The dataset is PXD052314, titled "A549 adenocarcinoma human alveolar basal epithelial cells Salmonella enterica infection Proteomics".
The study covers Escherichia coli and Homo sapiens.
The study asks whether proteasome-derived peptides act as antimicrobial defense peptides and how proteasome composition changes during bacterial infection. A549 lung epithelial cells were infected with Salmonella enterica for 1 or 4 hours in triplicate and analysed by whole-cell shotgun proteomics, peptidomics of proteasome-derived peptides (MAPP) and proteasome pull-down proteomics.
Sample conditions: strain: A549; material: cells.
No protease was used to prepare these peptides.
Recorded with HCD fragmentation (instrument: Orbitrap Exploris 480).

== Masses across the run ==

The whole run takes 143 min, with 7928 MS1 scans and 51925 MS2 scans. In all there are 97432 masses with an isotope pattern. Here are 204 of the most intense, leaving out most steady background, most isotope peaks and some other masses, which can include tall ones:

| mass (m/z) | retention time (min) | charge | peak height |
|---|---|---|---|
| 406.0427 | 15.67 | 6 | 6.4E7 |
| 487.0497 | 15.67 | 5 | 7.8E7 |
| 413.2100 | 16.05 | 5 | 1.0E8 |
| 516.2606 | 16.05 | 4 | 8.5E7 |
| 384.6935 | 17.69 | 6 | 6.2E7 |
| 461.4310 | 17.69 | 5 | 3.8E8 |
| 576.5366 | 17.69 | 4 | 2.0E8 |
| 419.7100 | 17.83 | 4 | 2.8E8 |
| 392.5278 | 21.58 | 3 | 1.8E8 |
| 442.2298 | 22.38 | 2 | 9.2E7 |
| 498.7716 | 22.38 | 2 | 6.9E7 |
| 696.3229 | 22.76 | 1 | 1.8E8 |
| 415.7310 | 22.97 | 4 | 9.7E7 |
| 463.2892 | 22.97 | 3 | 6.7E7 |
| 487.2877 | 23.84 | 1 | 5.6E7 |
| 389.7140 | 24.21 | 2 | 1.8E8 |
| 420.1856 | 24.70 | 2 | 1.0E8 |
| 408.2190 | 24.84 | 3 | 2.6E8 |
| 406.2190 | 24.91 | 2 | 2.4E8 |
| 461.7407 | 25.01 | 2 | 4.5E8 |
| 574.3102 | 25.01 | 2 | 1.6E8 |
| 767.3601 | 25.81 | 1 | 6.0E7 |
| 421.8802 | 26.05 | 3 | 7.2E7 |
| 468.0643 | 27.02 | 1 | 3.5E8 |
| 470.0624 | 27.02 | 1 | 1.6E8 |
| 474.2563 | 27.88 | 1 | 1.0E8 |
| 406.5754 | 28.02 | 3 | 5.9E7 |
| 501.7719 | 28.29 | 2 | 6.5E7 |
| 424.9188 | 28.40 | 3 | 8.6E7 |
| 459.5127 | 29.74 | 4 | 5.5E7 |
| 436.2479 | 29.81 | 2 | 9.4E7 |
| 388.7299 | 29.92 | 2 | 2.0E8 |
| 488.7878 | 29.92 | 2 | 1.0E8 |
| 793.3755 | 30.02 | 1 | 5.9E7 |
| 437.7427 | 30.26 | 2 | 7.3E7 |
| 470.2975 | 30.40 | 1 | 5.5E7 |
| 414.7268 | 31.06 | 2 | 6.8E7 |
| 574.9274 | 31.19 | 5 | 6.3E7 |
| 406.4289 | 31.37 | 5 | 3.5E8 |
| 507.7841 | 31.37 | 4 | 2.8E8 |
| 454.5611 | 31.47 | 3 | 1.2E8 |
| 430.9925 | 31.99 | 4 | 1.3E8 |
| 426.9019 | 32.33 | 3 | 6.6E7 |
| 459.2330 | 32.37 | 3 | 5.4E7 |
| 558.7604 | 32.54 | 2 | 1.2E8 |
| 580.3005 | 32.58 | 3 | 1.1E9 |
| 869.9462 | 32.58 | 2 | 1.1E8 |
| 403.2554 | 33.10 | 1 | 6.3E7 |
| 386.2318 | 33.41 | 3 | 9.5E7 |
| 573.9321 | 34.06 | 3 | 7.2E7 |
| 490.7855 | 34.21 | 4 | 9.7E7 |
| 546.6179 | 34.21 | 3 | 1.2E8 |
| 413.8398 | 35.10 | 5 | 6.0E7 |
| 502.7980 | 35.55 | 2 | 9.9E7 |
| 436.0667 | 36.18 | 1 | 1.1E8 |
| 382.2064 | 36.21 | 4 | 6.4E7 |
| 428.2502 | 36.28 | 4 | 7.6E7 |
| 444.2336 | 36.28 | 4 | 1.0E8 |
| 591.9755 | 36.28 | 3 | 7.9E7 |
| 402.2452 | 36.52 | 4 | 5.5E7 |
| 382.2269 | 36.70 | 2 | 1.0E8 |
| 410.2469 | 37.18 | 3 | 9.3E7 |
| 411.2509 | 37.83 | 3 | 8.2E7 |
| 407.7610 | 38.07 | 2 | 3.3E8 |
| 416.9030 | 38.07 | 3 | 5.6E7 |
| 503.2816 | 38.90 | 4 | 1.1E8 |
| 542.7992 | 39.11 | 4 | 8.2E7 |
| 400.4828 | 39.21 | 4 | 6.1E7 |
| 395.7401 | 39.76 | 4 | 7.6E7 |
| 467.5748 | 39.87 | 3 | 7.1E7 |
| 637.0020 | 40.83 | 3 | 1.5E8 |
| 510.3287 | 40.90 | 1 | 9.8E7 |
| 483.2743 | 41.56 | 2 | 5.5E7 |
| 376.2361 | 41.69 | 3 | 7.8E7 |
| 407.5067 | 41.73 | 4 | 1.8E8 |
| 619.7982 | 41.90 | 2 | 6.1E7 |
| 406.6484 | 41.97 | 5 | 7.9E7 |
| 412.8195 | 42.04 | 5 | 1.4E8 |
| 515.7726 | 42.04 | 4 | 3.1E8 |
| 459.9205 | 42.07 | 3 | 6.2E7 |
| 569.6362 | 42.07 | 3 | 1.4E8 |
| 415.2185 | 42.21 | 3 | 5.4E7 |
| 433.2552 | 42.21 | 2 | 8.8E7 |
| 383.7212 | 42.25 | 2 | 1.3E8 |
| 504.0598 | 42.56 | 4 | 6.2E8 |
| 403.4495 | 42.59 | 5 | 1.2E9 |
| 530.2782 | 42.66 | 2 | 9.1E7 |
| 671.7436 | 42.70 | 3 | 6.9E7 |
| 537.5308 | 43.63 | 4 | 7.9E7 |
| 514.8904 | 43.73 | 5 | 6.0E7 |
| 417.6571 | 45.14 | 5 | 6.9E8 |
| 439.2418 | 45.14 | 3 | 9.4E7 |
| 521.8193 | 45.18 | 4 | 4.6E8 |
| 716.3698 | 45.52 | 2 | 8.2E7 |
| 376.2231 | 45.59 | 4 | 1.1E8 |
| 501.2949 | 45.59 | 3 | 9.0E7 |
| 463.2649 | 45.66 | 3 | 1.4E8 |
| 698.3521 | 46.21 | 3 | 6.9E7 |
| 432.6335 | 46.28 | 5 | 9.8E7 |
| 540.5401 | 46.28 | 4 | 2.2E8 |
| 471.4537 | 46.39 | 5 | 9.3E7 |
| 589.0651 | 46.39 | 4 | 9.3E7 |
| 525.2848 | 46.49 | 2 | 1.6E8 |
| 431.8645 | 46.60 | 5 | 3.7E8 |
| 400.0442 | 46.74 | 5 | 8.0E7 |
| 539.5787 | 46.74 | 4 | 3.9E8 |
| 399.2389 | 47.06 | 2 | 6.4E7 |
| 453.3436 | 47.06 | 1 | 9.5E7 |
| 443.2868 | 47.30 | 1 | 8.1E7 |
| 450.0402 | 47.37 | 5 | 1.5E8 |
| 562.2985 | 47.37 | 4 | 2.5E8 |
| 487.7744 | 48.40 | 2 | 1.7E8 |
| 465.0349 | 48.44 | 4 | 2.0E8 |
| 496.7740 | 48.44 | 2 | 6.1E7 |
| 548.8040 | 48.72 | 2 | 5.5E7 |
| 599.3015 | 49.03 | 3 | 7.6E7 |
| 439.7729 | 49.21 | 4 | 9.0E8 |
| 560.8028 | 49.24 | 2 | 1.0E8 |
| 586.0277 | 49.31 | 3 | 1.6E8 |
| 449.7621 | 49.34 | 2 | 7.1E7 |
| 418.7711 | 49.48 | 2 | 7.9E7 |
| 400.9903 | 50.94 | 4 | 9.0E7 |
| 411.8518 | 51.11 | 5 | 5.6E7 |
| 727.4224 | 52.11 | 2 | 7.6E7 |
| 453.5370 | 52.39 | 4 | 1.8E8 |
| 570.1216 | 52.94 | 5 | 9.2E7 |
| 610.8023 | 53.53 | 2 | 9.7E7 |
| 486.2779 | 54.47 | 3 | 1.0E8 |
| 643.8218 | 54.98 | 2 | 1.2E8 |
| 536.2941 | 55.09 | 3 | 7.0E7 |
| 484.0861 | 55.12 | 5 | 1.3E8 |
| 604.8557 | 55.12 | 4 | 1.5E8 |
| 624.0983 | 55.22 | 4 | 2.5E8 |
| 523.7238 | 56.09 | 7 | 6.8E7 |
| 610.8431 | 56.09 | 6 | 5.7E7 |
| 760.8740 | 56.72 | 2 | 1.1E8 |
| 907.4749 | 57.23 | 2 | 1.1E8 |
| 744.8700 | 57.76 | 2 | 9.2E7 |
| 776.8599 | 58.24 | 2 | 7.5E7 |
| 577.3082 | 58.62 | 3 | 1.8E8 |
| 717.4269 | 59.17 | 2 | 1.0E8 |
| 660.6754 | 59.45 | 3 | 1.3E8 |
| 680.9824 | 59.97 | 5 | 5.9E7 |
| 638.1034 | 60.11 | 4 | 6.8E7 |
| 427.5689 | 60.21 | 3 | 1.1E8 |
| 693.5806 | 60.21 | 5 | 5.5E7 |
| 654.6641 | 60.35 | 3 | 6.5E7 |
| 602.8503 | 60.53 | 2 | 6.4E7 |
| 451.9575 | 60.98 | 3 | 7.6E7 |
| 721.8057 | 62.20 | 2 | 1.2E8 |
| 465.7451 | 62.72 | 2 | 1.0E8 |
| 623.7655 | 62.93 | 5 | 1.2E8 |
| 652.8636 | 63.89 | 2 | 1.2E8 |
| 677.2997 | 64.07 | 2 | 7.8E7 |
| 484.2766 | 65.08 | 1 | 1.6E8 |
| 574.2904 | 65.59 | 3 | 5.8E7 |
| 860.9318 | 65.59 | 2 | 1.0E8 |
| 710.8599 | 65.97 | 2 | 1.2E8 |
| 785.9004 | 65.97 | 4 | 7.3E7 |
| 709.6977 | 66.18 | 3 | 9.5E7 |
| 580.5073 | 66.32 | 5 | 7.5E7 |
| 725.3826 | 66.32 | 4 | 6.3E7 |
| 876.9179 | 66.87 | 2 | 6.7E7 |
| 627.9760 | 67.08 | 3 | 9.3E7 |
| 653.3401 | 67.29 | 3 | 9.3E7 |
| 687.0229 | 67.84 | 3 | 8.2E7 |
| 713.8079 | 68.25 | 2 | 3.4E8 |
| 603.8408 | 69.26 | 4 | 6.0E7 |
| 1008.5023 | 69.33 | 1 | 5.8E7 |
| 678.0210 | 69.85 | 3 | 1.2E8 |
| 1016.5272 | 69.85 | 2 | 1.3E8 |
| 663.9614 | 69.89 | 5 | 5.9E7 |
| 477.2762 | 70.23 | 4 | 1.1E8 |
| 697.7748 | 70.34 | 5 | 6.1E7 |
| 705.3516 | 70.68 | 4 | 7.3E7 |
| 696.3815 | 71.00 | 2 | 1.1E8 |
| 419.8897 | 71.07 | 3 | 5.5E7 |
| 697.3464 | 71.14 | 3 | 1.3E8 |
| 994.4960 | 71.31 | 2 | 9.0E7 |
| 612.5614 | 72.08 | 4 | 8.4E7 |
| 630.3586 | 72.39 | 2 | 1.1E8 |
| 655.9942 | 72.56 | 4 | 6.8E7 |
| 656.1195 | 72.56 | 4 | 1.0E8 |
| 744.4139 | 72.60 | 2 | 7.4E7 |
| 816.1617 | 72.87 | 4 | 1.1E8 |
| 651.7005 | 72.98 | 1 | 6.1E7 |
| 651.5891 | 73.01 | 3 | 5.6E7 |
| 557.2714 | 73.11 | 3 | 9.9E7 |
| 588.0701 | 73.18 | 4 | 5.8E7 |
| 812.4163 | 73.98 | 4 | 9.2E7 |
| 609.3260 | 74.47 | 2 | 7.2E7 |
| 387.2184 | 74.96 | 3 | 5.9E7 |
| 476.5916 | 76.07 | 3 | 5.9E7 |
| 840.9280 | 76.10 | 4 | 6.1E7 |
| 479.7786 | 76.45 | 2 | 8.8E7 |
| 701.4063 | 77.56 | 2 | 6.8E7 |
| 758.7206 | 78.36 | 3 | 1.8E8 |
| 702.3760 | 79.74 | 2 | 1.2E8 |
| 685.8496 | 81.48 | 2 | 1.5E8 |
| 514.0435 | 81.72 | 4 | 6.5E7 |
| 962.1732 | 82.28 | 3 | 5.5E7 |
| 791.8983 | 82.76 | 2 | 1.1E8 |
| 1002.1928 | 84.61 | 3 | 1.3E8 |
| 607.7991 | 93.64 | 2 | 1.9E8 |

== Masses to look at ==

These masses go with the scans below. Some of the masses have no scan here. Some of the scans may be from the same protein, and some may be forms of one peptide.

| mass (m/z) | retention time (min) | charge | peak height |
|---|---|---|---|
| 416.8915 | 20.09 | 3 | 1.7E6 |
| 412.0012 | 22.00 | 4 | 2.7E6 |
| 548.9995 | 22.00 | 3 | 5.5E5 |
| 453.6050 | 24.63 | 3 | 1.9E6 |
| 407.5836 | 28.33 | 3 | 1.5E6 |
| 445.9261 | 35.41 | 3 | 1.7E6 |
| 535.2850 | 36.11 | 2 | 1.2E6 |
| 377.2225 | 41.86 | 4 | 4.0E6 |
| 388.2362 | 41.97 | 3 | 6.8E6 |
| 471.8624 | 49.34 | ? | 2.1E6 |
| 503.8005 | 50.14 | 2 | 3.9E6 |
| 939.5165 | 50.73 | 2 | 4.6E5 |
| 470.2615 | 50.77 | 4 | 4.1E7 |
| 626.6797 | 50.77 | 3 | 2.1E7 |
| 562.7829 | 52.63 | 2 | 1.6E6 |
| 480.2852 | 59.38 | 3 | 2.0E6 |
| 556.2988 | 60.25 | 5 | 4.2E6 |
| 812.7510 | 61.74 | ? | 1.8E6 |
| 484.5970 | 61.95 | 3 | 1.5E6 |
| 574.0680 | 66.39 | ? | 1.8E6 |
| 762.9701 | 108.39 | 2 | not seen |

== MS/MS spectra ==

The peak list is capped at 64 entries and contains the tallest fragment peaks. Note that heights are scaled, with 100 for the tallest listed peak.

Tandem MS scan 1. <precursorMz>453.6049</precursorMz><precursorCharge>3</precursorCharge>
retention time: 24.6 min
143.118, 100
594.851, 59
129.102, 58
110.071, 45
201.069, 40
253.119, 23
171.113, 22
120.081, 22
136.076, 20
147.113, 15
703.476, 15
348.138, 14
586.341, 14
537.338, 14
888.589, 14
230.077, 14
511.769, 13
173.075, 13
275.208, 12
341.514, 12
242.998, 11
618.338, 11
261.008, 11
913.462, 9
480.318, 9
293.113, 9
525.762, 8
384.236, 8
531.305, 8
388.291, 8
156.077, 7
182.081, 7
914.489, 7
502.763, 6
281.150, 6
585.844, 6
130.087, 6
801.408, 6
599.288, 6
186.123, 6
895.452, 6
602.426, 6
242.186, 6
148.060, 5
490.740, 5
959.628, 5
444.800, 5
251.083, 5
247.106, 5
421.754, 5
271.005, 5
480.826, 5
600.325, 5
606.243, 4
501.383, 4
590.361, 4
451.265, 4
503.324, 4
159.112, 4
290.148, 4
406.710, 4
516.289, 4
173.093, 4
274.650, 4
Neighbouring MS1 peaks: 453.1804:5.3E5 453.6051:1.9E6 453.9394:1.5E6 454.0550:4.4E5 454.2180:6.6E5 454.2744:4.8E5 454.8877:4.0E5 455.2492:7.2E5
Peak labels: [(147.113, "y1 +K"), (275.208, "y2 +K"), (388.291, "y3 +L"), (501.383, "y4 +I"), (602.426, "y5 +T"), (703.476, "y6 +T"), (888.589, "y8 +GK"), (444.800, "y8²⁺"), (959.628, "y9 +A"), (480.318, "y9²⁺"), (537.338, "y10²⁺ +N"), (594.851, "y11²⁺ +D"), (171.113, "b2 +GL"), (129.102, "y1-H2O"), (130.087, "y1-NH3"), (585.844, "y11-H2O²⁺"), (586.341, "y11-NH3²⁺"), (143.118, "a2")]
Suggested sequence: GLDNAGKTTILKK - secure, 99%
Source protein: ADP-ribosylation factor-like protein 2 (ARL2, P36404)
Further peaks fit a co-eluting peptide: RLNFSHGTHEY (3+), giving y1 182.081, b3 384.236, b4 531.305, b5 618.338, b8 913.462

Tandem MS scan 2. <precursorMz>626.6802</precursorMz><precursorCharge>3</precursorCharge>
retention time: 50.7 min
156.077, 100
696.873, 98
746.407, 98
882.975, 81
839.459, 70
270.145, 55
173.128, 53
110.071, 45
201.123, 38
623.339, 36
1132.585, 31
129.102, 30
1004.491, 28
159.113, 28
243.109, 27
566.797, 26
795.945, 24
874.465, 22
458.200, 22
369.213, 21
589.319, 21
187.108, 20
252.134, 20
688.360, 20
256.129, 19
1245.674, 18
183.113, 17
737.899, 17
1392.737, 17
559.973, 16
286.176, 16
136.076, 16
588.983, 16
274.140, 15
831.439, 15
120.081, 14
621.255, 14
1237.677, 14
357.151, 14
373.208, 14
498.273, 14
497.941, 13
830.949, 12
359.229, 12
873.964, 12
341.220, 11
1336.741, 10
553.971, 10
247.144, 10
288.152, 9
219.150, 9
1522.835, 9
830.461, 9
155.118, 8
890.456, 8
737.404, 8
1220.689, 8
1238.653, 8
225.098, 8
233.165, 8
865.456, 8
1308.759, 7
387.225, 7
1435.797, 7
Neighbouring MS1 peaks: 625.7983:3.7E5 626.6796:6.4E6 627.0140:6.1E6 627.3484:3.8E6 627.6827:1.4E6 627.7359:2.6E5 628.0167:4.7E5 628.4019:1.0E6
Peak labels: [(156.077, "y1 +H"), (243.109, "y2 +S"), (357.151, "y3 +N"), (458.200, "y4 +T"), (890.456, "y7 +RLY"), (1004.491, "y8 +N"), (1132.585, "y9 +K"), (566.797, "y9²⁺"), (1245.674, "y10 +I"), (623.339, "y10²⁺"), (1392.737, "y11 +F"), (696.873, "y11²⁺"), (746.407, "y12²⁺ +V"), (795.945, "y13²⁺ +V"), (839.459, "y14²⁺ +S"), (559.973, "y14³⁺"), (882.975, "y15²⁺ +S"), (588.983, "y15³⁺"), (201.123, "b2 +LS"), (288.152, "b3 +S"), (387.225, "b4 +V"), (225.098, "y2-H2O"), (688.360, "y11-NH3²⁺"), (737.404, "y12-H2O²⁺"), (737.899, "y12-NH3²⁺"), (830.949, "y14-NH3²⁺"), (873.964, "y15-H2O²⁺"), (874.465, "y15-NH3²⁺"), (183.113, "b2-H2O"), (270.145, "b3-H2O"), (369.213, "b4-H2O"), (173.128, "a2"), (359.229, "a4"), (159.113, "internal SV-CO"), (187.108, "internal SV"), (219.150, "internal VF-CO"), (247.144, "internal VF"), (256.129, "internal SSV-H2O"), (274.140, "internal SSV"), (286.176, "internal SVV"), (373.208, "internal SSVV"), (110.071, "imm(H)"), (120.081, "imm(F)"), (136.076, "imm(Y)"), (589.319, "y15³⁺ 13C")]
Suggested sequence: LSSVVFIKNRLYTNSH - secure, 99%
Source protein: Eukaryotic translation elongation factor 1 epsilon-1 (EEF1E1, O43324)

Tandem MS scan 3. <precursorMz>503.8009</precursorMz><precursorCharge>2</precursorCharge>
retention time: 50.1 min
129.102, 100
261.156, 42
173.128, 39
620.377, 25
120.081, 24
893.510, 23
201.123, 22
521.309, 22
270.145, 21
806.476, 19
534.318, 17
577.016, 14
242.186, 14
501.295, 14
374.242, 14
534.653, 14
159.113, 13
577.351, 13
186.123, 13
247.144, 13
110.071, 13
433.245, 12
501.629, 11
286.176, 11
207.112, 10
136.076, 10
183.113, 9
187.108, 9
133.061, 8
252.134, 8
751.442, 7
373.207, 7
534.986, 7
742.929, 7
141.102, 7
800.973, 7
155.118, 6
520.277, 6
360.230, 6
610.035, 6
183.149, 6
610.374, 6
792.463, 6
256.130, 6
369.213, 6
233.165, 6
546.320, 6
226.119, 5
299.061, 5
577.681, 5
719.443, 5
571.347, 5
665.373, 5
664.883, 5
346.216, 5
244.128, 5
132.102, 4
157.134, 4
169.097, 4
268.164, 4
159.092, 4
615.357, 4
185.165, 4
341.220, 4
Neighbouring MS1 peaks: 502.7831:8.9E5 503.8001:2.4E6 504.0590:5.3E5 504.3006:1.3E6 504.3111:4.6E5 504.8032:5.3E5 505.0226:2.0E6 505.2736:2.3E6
Against scan 2, this peptide measures about 871.43 Da lighter. The peaks in common include scan 2's b2. Shifted by that mass, divided by the ion's charge: scan 2's y8 to 133.061 (y1 here), y9 to 261.156 (y2 here), y10 to 374.242 (y3 here), y11 to 521.309 (y4 here), y13²⁺ to 360.230 (y6²⁺ here).
Peak labels: [(133.061, "y1 +N"), (261.156, "y2 +K"), (374.242, "y3 +I"), (521.309, "y4 +F"), (620.377, "y5 +V"), (719.443, "y6 +V"), (360.230, "y6²⁺"), (806.476, "y7 +S"), (893.510, "y8 +S"), (201.123, "b2 +LS"), (244.128, "y2-NH3"), (183.113, "b2-H2O"), (270.145, "b3-H2O"), (369.213, "b4-H2O"), (173.128, "a2"), (268.164, "internal SVV-H2O"), (286.176, "internal SVV"), (346.216, "internal VVF"), (373.207, "internal SSVV"), (433.245, "internal SVVF"), (120.081, "imm(F)")]
Suggested sequence: LSSVVFIKN - secure, 99%
Source protein: Eukaryotic translation elongation factor 1 epsilon-1 (EEF1E1, O43324)

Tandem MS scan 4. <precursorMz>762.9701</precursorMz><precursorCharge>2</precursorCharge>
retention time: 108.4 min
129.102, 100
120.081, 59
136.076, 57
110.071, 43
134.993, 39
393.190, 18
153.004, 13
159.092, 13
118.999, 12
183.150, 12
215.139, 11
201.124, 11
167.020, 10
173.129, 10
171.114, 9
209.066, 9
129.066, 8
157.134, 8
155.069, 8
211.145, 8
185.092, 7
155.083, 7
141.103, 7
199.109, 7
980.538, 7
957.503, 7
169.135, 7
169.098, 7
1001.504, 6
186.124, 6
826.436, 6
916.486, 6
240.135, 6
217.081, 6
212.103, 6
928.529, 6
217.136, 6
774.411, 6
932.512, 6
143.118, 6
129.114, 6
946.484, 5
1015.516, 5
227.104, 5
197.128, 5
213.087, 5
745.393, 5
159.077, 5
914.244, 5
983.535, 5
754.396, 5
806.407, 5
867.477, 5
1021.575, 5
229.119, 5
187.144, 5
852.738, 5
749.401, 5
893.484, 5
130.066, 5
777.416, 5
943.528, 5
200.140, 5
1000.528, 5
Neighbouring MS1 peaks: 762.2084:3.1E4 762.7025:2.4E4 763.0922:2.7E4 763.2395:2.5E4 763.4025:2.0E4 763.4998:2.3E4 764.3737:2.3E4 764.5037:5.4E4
Peak labels: nothing assigned
Suggested sequence: no reliable match

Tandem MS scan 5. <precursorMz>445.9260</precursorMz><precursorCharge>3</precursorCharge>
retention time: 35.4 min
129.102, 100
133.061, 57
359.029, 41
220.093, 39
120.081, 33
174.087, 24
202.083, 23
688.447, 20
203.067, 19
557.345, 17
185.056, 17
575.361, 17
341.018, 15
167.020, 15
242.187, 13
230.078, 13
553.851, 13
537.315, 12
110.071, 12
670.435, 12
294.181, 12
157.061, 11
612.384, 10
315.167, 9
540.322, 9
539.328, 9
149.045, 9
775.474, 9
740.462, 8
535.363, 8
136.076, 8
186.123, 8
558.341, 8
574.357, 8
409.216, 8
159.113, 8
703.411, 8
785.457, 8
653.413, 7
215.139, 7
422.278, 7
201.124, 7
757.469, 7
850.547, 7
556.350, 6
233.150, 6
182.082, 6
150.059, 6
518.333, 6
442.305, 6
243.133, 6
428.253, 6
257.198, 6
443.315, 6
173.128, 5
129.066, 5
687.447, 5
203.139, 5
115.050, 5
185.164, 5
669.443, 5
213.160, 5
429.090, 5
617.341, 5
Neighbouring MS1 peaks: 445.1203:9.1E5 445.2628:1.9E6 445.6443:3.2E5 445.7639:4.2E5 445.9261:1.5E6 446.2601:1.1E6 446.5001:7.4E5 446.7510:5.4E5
Peak labels: [(294.181, "y2 +KF"), (422.278, "y3 +K"), (535.363, "y4 +L"), (850.547, "y7 +TTI"), (518.333, "y9²⁺ +GK"), (553.851, "y10²⁺ +A"), (230.078, "b2 +DN"), (202.083, "a2"), (120.081, "imm(F)")]
Suggested sequence: DNAGKTTILKKF - probable, 90%
Source protein: ADP-ribosylation factor-like protein 2 (ARL2, P36404)

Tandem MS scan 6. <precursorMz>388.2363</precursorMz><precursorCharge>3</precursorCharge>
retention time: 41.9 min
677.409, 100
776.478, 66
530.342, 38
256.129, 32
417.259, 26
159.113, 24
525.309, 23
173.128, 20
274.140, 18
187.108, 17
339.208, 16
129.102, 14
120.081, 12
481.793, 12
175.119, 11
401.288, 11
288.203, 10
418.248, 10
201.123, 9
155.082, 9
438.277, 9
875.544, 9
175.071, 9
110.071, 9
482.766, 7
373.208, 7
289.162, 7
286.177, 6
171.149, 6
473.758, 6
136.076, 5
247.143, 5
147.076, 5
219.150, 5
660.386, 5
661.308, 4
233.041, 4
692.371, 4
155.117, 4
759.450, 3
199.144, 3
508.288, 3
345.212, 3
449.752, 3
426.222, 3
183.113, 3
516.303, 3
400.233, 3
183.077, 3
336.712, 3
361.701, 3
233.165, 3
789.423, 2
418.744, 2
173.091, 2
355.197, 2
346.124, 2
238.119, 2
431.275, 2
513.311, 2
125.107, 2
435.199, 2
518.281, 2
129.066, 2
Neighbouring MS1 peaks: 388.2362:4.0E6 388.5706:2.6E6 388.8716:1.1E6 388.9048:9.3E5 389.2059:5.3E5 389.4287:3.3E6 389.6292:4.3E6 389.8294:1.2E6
Against scan 3, the neutral mass is about 156.10 Da heavier. Shared peaks include that scan's b2. Shifted by that mass: scan 3's y1 to 289.162 (y2 here), y2 to 417.259 (y3 here), y3 to 530.342 (y4 here), y4 to 677.409 (y5 here), y5 to 776.478 (y6 here).
Peak labels: [(175.119, "y1 +R"), (289.162, "y2 +N"), (417.259, "y3 +K"), (530.342, "y4 +I"), (677.409, "y5 +F"), (339.208, "y5²⁺"), (776.478, "y6 +V"), (875.544, "y7 +V"), (438.277, "y7²⁺"), (481.793, "y8²⁺ +S"), (525.309, "y9²⁺ +S"), (201.123, "b2 +LS"), (400.233, "y3-NH3"), (513.311, "y4-NH3"), (660.386, "y5-NH3"), (759.450, "y6-NH3"), (516.303, "y9-H2O²⁺"), (183.113, "b2-H2O"), (173.128, "a2"), (147.076, "internal SS-CO"), (159.113, "internal SV-CO"), (171.149, "internal VV-CO"), (175.071, "internal SS"), (187.108, "internal SV"), (199.144, "internal VV"), (219.150, "internal VF-CO"), (247.143, "internal VF"), (256.129, "internal SSV-H2O"), (274.140, "internal SSV"), (286.177, "internal SVV"), (373.208, "internal SSVV"), (120.081, "imm(F)")]
Suggested sequence: LSSVVFIKNR - secure, 99%
Source protein: Eukaryotic translation elongation factor 1 epsilon-1 (EEF1E1, O43324)

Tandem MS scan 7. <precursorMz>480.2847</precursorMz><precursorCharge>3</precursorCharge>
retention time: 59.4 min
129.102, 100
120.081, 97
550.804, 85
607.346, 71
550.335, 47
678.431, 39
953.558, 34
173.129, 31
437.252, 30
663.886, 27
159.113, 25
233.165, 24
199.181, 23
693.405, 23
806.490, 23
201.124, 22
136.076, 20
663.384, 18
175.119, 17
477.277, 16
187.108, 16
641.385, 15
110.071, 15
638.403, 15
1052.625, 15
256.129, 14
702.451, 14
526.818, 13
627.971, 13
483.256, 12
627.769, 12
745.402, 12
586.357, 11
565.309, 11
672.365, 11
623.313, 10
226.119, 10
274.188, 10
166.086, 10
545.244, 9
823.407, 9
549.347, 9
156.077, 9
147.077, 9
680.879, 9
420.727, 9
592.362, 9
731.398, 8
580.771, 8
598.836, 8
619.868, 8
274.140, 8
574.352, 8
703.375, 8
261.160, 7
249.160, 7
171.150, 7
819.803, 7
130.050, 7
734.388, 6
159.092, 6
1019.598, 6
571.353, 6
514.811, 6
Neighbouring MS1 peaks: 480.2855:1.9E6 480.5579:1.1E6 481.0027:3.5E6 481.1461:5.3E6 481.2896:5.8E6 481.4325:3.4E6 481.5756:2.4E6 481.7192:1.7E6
Against scan 6, the neutral mass is about 276.15 Da heavier. Recurring here: scan 6's b2. Moved by the same mass, divided by the ion's charge: that scan's y2 to 565.309 (y4 here), y3 to 693.405 (y5 here), y4 to 806.490 (y6 here), y5 to 953.558 (y7 here), y5²⁺ to 477.277 (y7²⁺ here).
Peak labels: [(565.309, "y4"), (693.405, "y5 +K"), (806.490, "y6 +I"), (953.558, "y7 +F"), (477.277, "y7²⁺"), (1052.625, "y8 +V"), (526.818, "y8²⁺"), (619.868, "y10²⁺ +SV"), (663.384, "y11²⁺ +S"), (201.124, "b2 +LS"), (173.129, "a2"), (256.129, "internal SSV-H2O"), (274.140, "internal SSV"), (120.081, "imm(F)"), (136.076, "imm(Y)"), (663.886, "y11²⁺ 13C")]
Suggested sequence: LSSVVFIKNRLY - secure, 99%
Source protein: Eukaryotic translation elongation factor 1 epsilon-1 (EEF1E1, O43324)

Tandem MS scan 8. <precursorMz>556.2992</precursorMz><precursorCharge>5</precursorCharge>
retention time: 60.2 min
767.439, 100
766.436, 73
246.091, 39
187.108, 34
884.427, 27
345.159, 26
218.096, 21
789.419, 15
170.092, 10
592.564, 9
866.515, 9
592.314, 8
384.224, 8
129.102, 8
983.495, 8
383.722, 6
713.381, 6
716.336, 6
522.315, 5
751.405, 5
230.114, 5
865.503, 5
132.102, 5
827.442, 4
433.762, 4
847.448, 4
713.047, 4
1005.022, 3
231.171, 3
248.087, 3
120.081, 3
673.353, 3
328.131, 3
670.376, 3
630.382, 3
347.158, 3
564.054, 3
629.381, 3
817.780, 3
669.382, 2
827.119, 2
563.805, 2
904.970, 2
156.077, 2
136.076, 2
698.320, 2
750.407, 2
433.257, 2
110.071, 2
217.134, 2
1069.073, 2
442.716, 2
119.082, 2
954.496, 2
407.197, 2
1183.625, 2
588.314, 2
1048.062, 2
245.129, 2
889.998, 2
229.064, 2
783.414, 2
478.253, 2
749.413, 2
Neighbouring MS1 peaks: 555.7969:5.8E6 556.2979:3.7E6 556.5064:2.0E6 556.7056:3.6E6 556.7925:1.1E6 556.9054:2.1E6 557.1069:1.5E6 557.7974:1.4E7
Peak labels: nothing assigned
Suggested sequence: unassigned
Several fragments fit a peptide of similar m/z: NMVPFPRLH (2+), giving y1 156.077, b2 246.091, b3 345.159, y4 522.315, y5 669.382, y6 766.436, y7 865.503

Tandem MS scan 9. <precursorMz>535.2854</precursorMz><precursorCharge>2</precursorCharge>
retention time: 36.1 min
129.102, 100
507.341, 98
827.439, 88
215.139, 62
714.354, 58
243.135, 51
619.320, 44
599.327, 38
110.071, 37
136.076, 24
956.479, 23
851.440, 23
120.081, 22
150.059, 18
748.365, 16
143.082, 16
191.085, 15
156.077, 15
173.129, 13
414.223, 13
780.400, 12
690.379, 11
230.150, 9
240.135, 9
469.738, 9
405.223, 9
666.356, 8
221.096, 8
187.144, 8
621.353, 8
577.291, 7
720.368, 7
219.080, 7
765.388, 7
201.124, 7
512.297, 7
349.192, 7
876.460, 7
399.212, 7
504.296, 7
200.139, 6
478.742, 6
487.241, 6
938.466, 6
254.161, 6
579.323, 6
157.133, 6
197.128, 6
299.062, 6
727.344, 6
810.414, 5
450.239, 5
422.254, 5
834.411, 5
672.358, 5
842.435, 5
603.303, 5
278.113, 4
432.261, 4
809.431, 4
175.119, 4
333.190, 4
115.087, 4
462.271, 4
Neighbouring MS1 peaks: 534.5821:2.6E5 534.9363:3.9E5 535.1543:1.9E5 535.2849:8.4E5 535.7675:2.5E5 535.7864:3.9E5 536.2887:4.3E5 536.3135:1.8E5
Peak labels: [(156.077, "y1 +H"), (399.212, "y3 +RS"), (512.297, "y4 +I"), (599.327, "y5 +S"), (714.354, "y6 +D"), (827.439, "y7 +L"), (414.223, "y7²⁺"), (956.479, "y8 +E"), (478.742, "y8²⁺"), (243.135, "b2 +LE"), (809.431, "y7-H2O"), (810.414, "y7-NH3"), (938.466, "y8-H2O"), (469.738, "y8-H2O²⁺"), (215.139, "a2"), (173.129, "internal SI-CO"), (201.124, "internal SI"), (110.071, "imm(H)")]
Suggested sequence: LELDSIRSH - secure, 99%
Source protein: ADP-ribosylation factor-like protein 2 (ARL2, P36404)

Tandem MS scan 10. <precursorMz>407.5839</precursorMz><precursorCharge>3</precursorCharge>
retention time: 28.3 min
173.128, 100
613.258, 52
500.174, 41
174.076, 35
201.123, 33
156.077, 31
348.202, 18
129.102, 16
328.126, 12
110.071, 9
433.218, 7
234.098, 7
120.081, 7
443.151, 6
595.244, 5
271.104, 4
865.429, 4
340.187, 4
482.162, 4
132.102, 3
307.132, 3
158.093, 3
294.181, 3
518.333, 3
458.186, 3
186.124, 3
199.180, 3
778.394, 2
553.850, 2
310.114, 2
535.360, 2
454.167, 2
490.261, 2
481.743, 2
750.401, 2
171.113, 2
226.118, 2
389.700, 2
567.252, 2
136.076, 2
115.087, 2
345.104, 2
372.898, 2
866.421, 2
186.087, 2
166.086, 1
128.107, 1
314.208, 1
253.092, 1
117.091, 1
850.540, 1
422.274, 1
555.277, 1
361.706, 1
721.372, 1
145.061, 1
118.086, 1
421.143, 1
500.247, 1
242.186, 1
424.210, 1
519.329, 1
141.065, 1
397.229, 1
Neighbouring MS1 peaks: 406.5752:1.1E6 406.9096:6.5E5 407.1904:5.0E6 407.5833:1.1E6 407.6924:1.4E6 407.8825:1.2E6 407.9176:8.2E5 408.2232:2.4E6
Compared with scan 5, the neutral mass is about 115.03 Da lighter. The peaks in common include scan 5's y2, y3, y4, y7, y9²⁺ and y10²⁺.
Peak labels: [(166.086, "y1 +F"), (294.181, "y2 +K"), (422.274, "y3 +K"), (535.360, "y4 +L"), (850.540, "y7 +TTI"), (518.333, "y9²⁺ +GK"), (553.850, "y10²⁺ +A"), (186.087, "b2 +NA"), (519.329, "b10-H2O²⁺"), (158.093, "a2"), (120.081, "imm(F)")]
Suggested sequence: NAGKTTILKKF - probable, 90%
Source protein: ADP-ribosylation factor-like protein 2 (ARL2, P36404)

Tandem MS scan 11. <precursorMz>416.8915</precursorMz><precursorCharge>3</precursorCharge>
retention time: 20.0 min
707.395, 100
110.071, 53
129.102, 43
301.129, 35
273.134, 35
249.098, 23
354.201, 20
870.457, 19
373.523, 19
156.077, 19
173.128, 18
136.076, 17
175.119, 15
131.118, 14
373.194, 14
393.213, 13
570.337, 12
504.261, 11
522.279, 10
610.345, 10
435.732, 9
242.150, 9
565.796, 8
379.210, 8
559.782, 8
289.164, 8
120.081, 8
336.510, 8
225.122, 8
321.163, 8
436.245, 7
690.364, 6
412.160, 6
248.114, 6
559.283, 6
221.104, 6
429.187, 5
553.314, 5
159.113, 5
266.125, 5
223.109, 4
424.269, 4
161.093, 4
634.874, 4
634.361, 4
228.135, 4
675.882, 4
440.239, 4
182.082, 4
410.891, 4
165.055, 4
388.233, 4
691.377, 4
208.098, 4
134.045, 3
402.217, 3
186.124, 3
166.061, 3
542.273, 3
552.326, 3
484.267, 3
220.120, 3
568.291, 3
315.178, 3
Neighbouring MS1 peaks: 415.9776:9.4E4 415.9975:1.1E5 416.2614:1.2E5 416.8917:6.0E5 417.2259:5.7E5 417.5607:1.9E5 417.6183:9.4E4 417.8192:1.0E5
Peak labels: [(156.077, "y1 +H"), (440.239, "y3 +RQ"), (553.314, "y4 +I"), (610.345, "y5 +G"), (707.395, "y6 +P"), (354.201, "y6²⁺"), (870.457, "y7 +Y"), (435.732, "y7²⁺"), (504.261, "y8²⁺ +H"), (336.510, "y8³⁺"), (568.291, "y9²⁺ +Q"), (242.150, "b2 +IQ"), (379.210, "b3 +H"), (542.273, "b4 +Y"), (266.125, "y2-H2O"), (690.364, "y6-NH3"), (559.782, "y9-NH3²⁺"), (225.122, "b2-NH3"), (410.891, "precursor-H2O³⁺"), (273.134, "internal HY-CO"), (301.129, "internal HY"), (424.269, "internal PGIR"), (429.187, "internal QHY"), (552.326, "internal PGIRQ"), (110.071, "imm(H)"), (136.076, "imm(Y)")]
Suggested sequence: IQHYPGIRQH - secure, 99%
Source protein: Eukaryotic translation elongation factor 1 epsilon-1 (EEF1E1, O43324)

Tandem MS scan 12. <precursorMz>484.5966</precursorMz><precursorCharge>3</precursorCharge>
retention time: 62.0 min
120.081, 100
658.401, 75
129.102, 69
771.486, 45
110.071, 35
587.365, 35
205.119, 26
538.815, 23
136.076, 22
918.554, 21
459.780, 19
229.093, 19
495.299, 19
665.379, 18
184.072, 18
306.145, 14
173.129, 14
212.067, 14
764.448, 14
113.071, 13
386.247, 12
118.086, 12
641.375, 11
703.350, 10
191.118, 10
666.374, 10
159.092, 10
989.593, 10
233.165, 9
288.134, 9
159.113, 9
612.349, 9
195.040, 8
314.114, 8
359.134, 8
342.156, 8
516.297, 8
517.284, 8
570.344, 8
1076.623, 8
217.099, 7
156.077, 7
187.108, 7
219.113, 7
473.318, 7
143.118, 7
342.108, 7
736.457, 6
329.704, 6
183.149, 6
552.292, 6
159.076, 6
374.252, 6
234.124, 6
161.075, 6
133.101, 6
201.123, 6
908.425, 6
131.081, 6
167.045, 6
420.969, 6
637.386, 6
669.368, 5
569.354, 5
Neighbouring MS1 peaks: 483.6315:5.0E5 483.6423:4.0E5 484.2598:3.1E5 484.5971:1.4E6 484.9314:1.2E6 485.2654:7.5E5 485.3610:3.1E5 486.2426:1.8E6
Peak labels: [(374.252, "y3 +RKA"), (473.318, "y4 +V"), (587.365, "y5 +N"), (658.401, "y6 +A"), (329.704, "y6²⁺"), (771.486, "y7 +L"), (386.247, "y7²⁺"), (918.554, "y8 +F"), (459.780, "y8²⁺"), (989.593, "y9 +A"), (495.299, "y9²⁺"), (1076.623, "y10 +S"), (538.815, "y10²⁺"), (612.349, "y11²⁺ +F"), (669.368, "y12²⁺ +N"), (229.093, "b2 +NN"), (201.123, "y2-NH3"), (641.375, "y6-NH3"), (212.067, "b2-NH3"), (359.134, "b3-NH3"), (131.081, "internal SA-CO"), (159.076, "internal SA"), (191.118, "internal AF-CO"), (219.113, "internal AF"), (288.134, "internal FSA-H2O"), (306.145, "internal FSA"), (120.081, "imm(F)")]
Suggested sequence: NNFSAFLANVRKA - secure, 99%
Source protein: Kinetochore protein Spc25 (SPC25, Q9HBM1)

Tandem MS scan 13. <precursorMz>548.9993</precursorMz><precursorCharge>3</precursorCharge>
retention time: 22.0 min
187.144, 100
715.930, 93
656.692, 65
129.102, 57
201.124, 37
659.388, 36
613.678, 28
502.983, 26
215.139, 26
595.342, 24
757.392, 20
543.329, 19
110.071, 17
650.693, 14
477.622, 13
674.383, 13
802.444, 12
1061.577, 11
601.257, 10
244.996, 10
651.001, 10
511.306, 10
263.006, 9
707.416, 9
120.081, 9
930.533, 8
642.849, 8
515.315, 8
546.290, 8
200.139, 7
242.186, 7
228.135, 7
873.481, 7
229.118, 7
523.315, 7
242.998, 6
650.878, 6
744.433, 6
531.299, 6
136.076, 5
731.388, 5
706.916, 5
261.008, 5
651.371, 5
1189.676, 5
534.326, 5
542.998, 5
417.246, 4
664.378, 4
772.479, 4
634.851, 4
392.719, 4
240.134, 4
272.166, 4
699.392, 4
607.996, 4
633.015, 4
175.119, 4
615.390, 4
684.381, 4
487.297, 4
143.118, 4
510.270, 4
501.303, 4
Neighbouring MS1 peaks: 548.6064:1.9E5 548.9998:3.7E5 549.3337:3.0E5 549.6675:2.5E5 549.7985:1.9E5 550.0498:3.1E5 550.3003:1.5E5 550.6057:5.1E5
Peak labels: [(417.246, "y3 +REL"), (546.290, "y4 +E"), (674.383, "y5 +K"), (802.444, "y6 +Q"), (930.533, "y7 +K"), (1061.577, "y8 +M"), (531.299, "y8²⁺"), (1189.676, "y9 +K"), (595.342, "y9²⁺"), (659.388, "y10²⁺ +K"), (715.930, "y11²⁺ +L"), (477.622, "y11³⁺"), (772.479, "y12²⁺ +I"), (515.315, "y12³⁺"), (215.139, "b2 +TI"), (392.719, "y6-H2O²⁺"), (650.878, "y10-NH3²⁺"), (707.416, "y11-NH3²⁺"), (187.144, "a2"), (542.998, "precursor-H2O³⁺"), (543.329, "precursor-NH3³⁺"), (242.186, "internal LK")]
Suggested sequence: TILKKMKQKEREL - secure, 99%
Source protein: ADP-ribosylation factor-like protein 2 (ARL2, P36404)

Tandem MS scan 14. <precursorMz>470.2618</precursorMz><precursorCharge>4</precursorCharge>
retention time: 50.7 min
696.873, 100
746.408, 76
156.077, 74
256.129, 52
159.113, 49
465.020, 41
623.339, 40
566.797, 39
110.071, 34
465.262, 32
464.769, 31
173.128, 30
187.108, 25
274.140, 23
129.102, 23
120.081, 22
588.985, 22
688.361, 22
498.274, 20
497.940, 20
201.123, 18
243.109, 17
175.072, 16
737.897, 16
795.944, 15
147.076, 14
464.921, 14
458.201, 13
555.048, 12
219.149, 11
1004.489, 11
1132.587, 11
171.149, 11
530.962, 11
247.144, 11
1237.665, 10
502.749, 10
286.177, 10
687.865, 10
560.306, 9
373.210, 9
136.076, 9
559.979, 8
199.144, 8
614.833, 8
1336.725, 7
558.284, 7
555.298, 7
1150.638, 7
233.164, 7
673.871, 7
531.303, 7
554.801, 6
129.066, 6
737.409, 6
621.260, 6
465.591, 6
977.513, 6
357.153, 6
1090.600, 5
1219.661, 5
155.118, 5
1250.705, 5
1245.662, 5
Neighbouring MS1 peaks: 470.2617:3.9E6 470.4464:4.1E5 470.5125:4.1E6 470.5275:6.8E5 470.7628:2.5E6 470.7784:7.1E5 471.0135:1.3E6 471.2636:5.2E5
The same neutral mass as scan 2, in a different charge state and at about the same time. The peaks in common include that scan's y9²⁺, y10, y10²⁺, y11²⁺, y12²⁺, y13²⁺, y14³⁺ and y15³⁺.
Peak labels: [(156.077, "y1 +H"), (243.109, "y2 +S"), (357.153, "y3 +N"), (458.201, "y4 +T"), (621.260, "y5 +Y"), (1004.489, "y8 +NRL"), (502.749, "y8²⁺"), (1132.587, "y9 +K"), (566.797, "y9²⁺"), (1245.662, "y10 +I"), (623.339, "y10²⁺"), (696.873, "y11²⁺ +F"), (464.921, "y11³⁺"), (746.408, "y12²⁺ +V"), (497.940, "y12³⁺"), (795.944, "y13²⁺ +V"), (530.962, "y13³⁺"), (559.979, "y14³⁺ +S"), (588.985, "y15³⁺ +S"), (201.123, "b2 +LS"), (558.284, "y9-NH3²⁺"), (614.833, "y10-NH3²⁺"), (687.865, "y11-H2O²⁺"), (688.361, "y11-NH3²⁺"), (737.409, "y12-H2O²⁺"), (737.897, "y12-NH3²⁺"), (173.128, "a2"), (147.076, "internal SS-CO"), (159.113, "internal SV-CO"), (171.149, "internal VV-CO"), (175.072, "internal SS"), (187.108, "internal SV"), (199.144, "internal VV"), (219.149, "internal VF-CO"), (247.144, "internal VF"), (256.129, "internal SSV-H2O"), (274.140, "internal SSV"), (286.177, "internal SVV"), (373.210, "internal SSVV"), (110.071, "imm(H)"), (120.081, "imm(F)"), (136.076, "imm(Y)"), (498.274, "y12³⁺ 13C")]
Suggested sequence: LSSVVFIKNRLYTNSH - secure, 99%
Source protein: Eukaryotic translation elongation factor 1 epsilon-1 (EEF1E1, O43324)

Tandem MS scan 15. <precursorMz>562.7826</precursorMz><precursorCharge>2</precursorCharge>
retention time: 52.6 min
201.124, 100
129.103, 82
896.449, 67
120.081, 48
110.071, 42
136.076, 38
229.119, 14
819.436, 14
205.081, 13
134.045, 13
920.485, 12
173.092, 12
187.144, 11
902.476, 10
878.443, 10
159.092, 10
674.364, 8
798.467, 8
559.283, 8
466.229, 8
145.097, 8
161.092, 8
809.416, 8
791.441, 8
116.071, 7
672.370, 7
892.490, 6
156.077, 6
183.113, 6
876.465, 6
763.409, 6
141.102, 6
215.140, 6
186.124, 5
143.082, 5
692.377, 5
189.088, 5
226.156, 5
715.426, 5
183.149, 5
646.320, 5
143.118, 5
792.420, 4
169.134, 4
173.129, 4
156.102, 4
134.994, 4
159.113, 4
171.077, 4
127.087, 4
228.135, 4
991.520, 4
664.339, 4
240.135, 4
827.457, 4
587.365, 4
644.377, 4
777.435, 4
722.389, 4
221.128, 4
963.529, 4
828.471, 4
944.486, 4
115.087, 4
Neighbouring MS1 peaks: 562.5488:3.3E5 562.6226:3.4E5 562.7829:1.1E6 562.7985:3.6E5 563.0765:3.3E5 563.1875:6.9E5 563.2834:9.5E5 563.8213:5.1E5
Peak labels: [(134.045, "y1 +D"), (205.081, "y2 +A"), (722.389, "y6"), (809.416, "y7 +S"), (896.449, "y8 +S"), (229.119, "b2 +DI"), (559.283, "b5 +SSR"), (672.370, "b6 +I"), (819.436, "b7 +F"), (920.485, "b8 +T"), (991.520, "b9 +A"), (878.443, "y8-H2O"), (902.476, "b8-H2O"), (201.124, "a2"), (644.377, "a6"), (791.441, "a7"), (892.490, "a8"), (963.529, "a9"), (145.097, "internal TA-CO"), (173.092, "internal TA"), (120.081, "imm(F)")]
Suggested sequence: DISSRIFTAD - secure, 99%
Source protein: ADP-ribosylation factor-like protein 2 (ARL2, P36404)

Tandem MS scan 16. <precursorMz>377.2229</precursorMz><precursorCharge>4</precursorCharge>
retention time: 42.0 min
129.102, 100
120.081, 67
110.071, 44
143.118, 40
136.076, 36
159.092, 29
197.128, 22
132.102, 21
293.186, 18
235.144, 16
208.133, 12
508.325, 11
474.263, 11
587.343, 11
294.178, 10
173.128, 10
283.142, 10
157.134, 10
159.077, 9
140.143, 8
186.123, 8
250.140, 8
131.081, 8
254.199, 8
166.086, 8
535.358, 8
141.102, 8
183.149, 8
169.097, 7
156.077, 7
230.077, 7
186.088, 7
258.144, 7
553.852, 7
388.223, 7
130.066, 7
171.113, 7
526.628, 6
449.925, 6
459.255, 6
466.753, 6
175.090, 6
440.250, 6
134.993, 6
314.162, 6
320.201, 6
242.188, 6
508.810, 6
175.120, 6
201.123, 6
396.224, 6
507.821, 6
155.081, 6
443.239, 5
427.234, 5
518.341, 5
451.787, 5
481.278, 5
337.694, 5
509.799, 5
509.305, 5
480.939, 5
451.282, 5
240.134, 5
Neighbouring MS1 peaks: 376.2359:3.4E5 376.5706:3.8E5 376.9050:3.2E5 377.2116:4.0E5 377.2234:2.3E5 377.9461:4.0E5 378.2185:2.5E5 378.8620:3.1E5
Compared with scan 1, the neutral mass is about 147.07 Da heavier. Recurring here: that scan's b2. Moved by the same mass, divided by the ion's charge: that scan's y1 to 294.178 (y2 here), y3 to 535.358 (y4 here), y8²⁺ to 518.341 (y9²⁺ here), y9²⁺ to 553.852 (y10²⁺ here).
Peak labels: [(166.086, "y1 +F"), (294.178, "y2 +K"), (535.358, "y4 +LK"), (518.341, "y9²⁺"), (553.852, "y10²⁺ +A"), (171.113, "b2 +GL"), (143.118, "a2"), (258.144, "a3"), (120.081, "imm(F)")]
Suggested sequence: GLDNAGKTTILKKF - uncertain, 55%; or something unlisted - uncertain, 45%
Source protein: ADP-ribosylation factor-like protein 2 (ARL2, P36404), if the peptide is right

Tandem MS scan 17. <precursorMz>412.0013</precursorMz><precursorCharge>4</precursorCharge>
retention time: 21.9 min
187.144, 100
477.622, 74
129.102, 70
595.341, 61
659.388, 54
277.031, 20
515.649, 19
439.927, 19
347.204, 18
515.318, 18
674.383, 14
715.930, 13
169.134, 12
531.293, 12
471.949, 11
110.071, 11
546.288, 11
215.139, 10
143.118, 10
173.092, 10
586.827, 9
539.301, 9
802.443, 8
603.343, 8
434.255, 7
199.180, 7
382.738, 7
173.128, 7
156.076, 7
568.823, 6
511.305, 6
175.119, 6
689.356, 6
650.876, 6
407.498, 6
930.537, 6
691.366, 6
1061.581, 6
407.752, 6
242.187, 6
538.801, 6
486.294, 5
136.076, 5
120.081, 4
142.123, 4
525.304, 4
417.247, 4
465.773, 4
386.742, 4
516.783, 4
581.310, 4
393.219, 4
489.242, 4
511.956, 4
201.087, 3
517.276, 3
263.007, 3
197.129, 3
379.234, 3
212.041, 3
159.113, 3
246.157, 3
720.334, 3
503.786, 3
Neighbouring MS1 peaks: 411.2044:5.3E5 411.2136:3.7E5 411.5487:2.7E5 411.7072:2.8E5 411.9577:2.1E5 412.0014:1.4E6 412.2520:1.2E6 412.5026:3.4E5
Same neutral mass as scan 13, at another charge and at about the same time. The peaks in common include scan 13's y7, y8, y8²⁺, y9²⁺, y10²⁺, y11²⁺, y11³⁺ and y12³⁺.
Peak labels: [(417.247, "y3 +REL"), (546.288, "y4 +E"), (674.383, "y5 +K"), (802.443, "y6 +Q"), (930.537, "y7 +K"), (465.773, "y7²⁺"), (1061.581, "y8 +M"), (531.293, "y8²⁺"), (595.341, "y9²⁺ +K"), (659.388, "y10²⁺ +K"), (439.927, "y10³⁺"), (715.930, "y11²⁺ +L"), (477.622, "y11³⁺"), (515.318, "y12³⁺ +I"), (386.742, "y12⁴⁺"), (215.139, "b2 +TI"), (586.827, "y9-NH3²⁺"), (650.876, "y10-NH3²⁺"), (197.129, "b2-H2O"), (187.144, "a2"), (407.498, "precursor-H2O⁴⁺"), (242.187, "internal LK"), (407.752, "precursor-H2O⁴⁺ 13C"), (515.649, "y12³⁺ 13C")]
Suggested sequence: TILKKMKQKEREL - secure, 99%
Source protein: ADP-ribosylation factor-like protein 2 (ARL2, P36404)

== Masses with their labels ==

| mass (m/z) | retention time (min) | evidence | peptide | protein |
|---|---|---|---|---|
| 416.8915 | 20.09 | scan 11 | IQHYPGIRQH | EEF1E1 |
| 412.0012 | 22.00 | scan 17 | TILKKMKQKEREL | ARL2 |
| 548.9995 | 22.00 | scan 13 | TILKKMKQKEREL | ARL2 |
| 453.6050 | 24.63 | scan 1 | GLDNAGKTTILKK | ARL2 |
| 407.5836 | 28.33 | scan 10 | NAGKTTILKKF | ARL2 |
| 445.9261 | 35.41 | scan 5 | DNAGKTTILKKF | ARL2 |
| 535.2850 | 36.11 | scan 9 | LELDSIRSH | ARL2 |
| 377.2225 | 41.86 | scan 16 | GLDNAGKTTILKKF (uncertain) | ARL2, if the peptide is right |
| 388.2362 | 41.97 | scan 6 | LSSVVFIKNR | EEF1E1 |
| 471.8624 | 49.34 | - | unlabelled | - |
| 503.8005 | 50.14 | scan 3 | LSSVVFIKN | EEF1E1 |
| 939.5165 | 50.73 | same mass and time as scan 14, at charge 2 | LSSVVFIKNRLYTNSH | EEF1E1 |
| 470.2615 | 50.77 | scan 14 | LSSVVFIKNRLYTNSH | EEF1E1 |
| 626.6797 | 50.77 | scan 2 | LSSVVFIKNRLYTNSH | EEF1E1 |
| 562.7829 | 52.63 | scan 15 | DISSRIFTAD | ARL2 |
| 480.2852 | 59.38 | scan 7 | LSSVVFIKNRLY | EEF1E1 |
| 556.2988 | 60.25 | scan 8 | unlabelled | - |
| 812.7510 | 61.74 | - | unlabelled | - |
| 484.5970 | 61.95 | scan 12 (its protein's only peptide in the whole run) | NNFSAFLANVRKA | SPC25 (rests on one peptide) |
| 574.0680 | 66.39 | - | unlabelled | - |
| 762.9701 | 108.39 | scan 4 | unlabelled | - |

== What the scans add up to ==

- Scans 1, 5, 9, 10, 13, 15 and 17: 6 peptides of ADP-ribosylation factor-like protein 2 (ARL2, P36404). These scans cover residues 5-17, 23-36, 142-150 and 175-184 of its 184 residues. Scan 16 may belong here too.
- Scans 2, 3, 6, 7, 11 and 14: 5 peptides of Eukaryotic translation elongation factor 1 epsilon-1 (EEF1E1, O43324). These scans cover residues 149-174 of its 174 residues.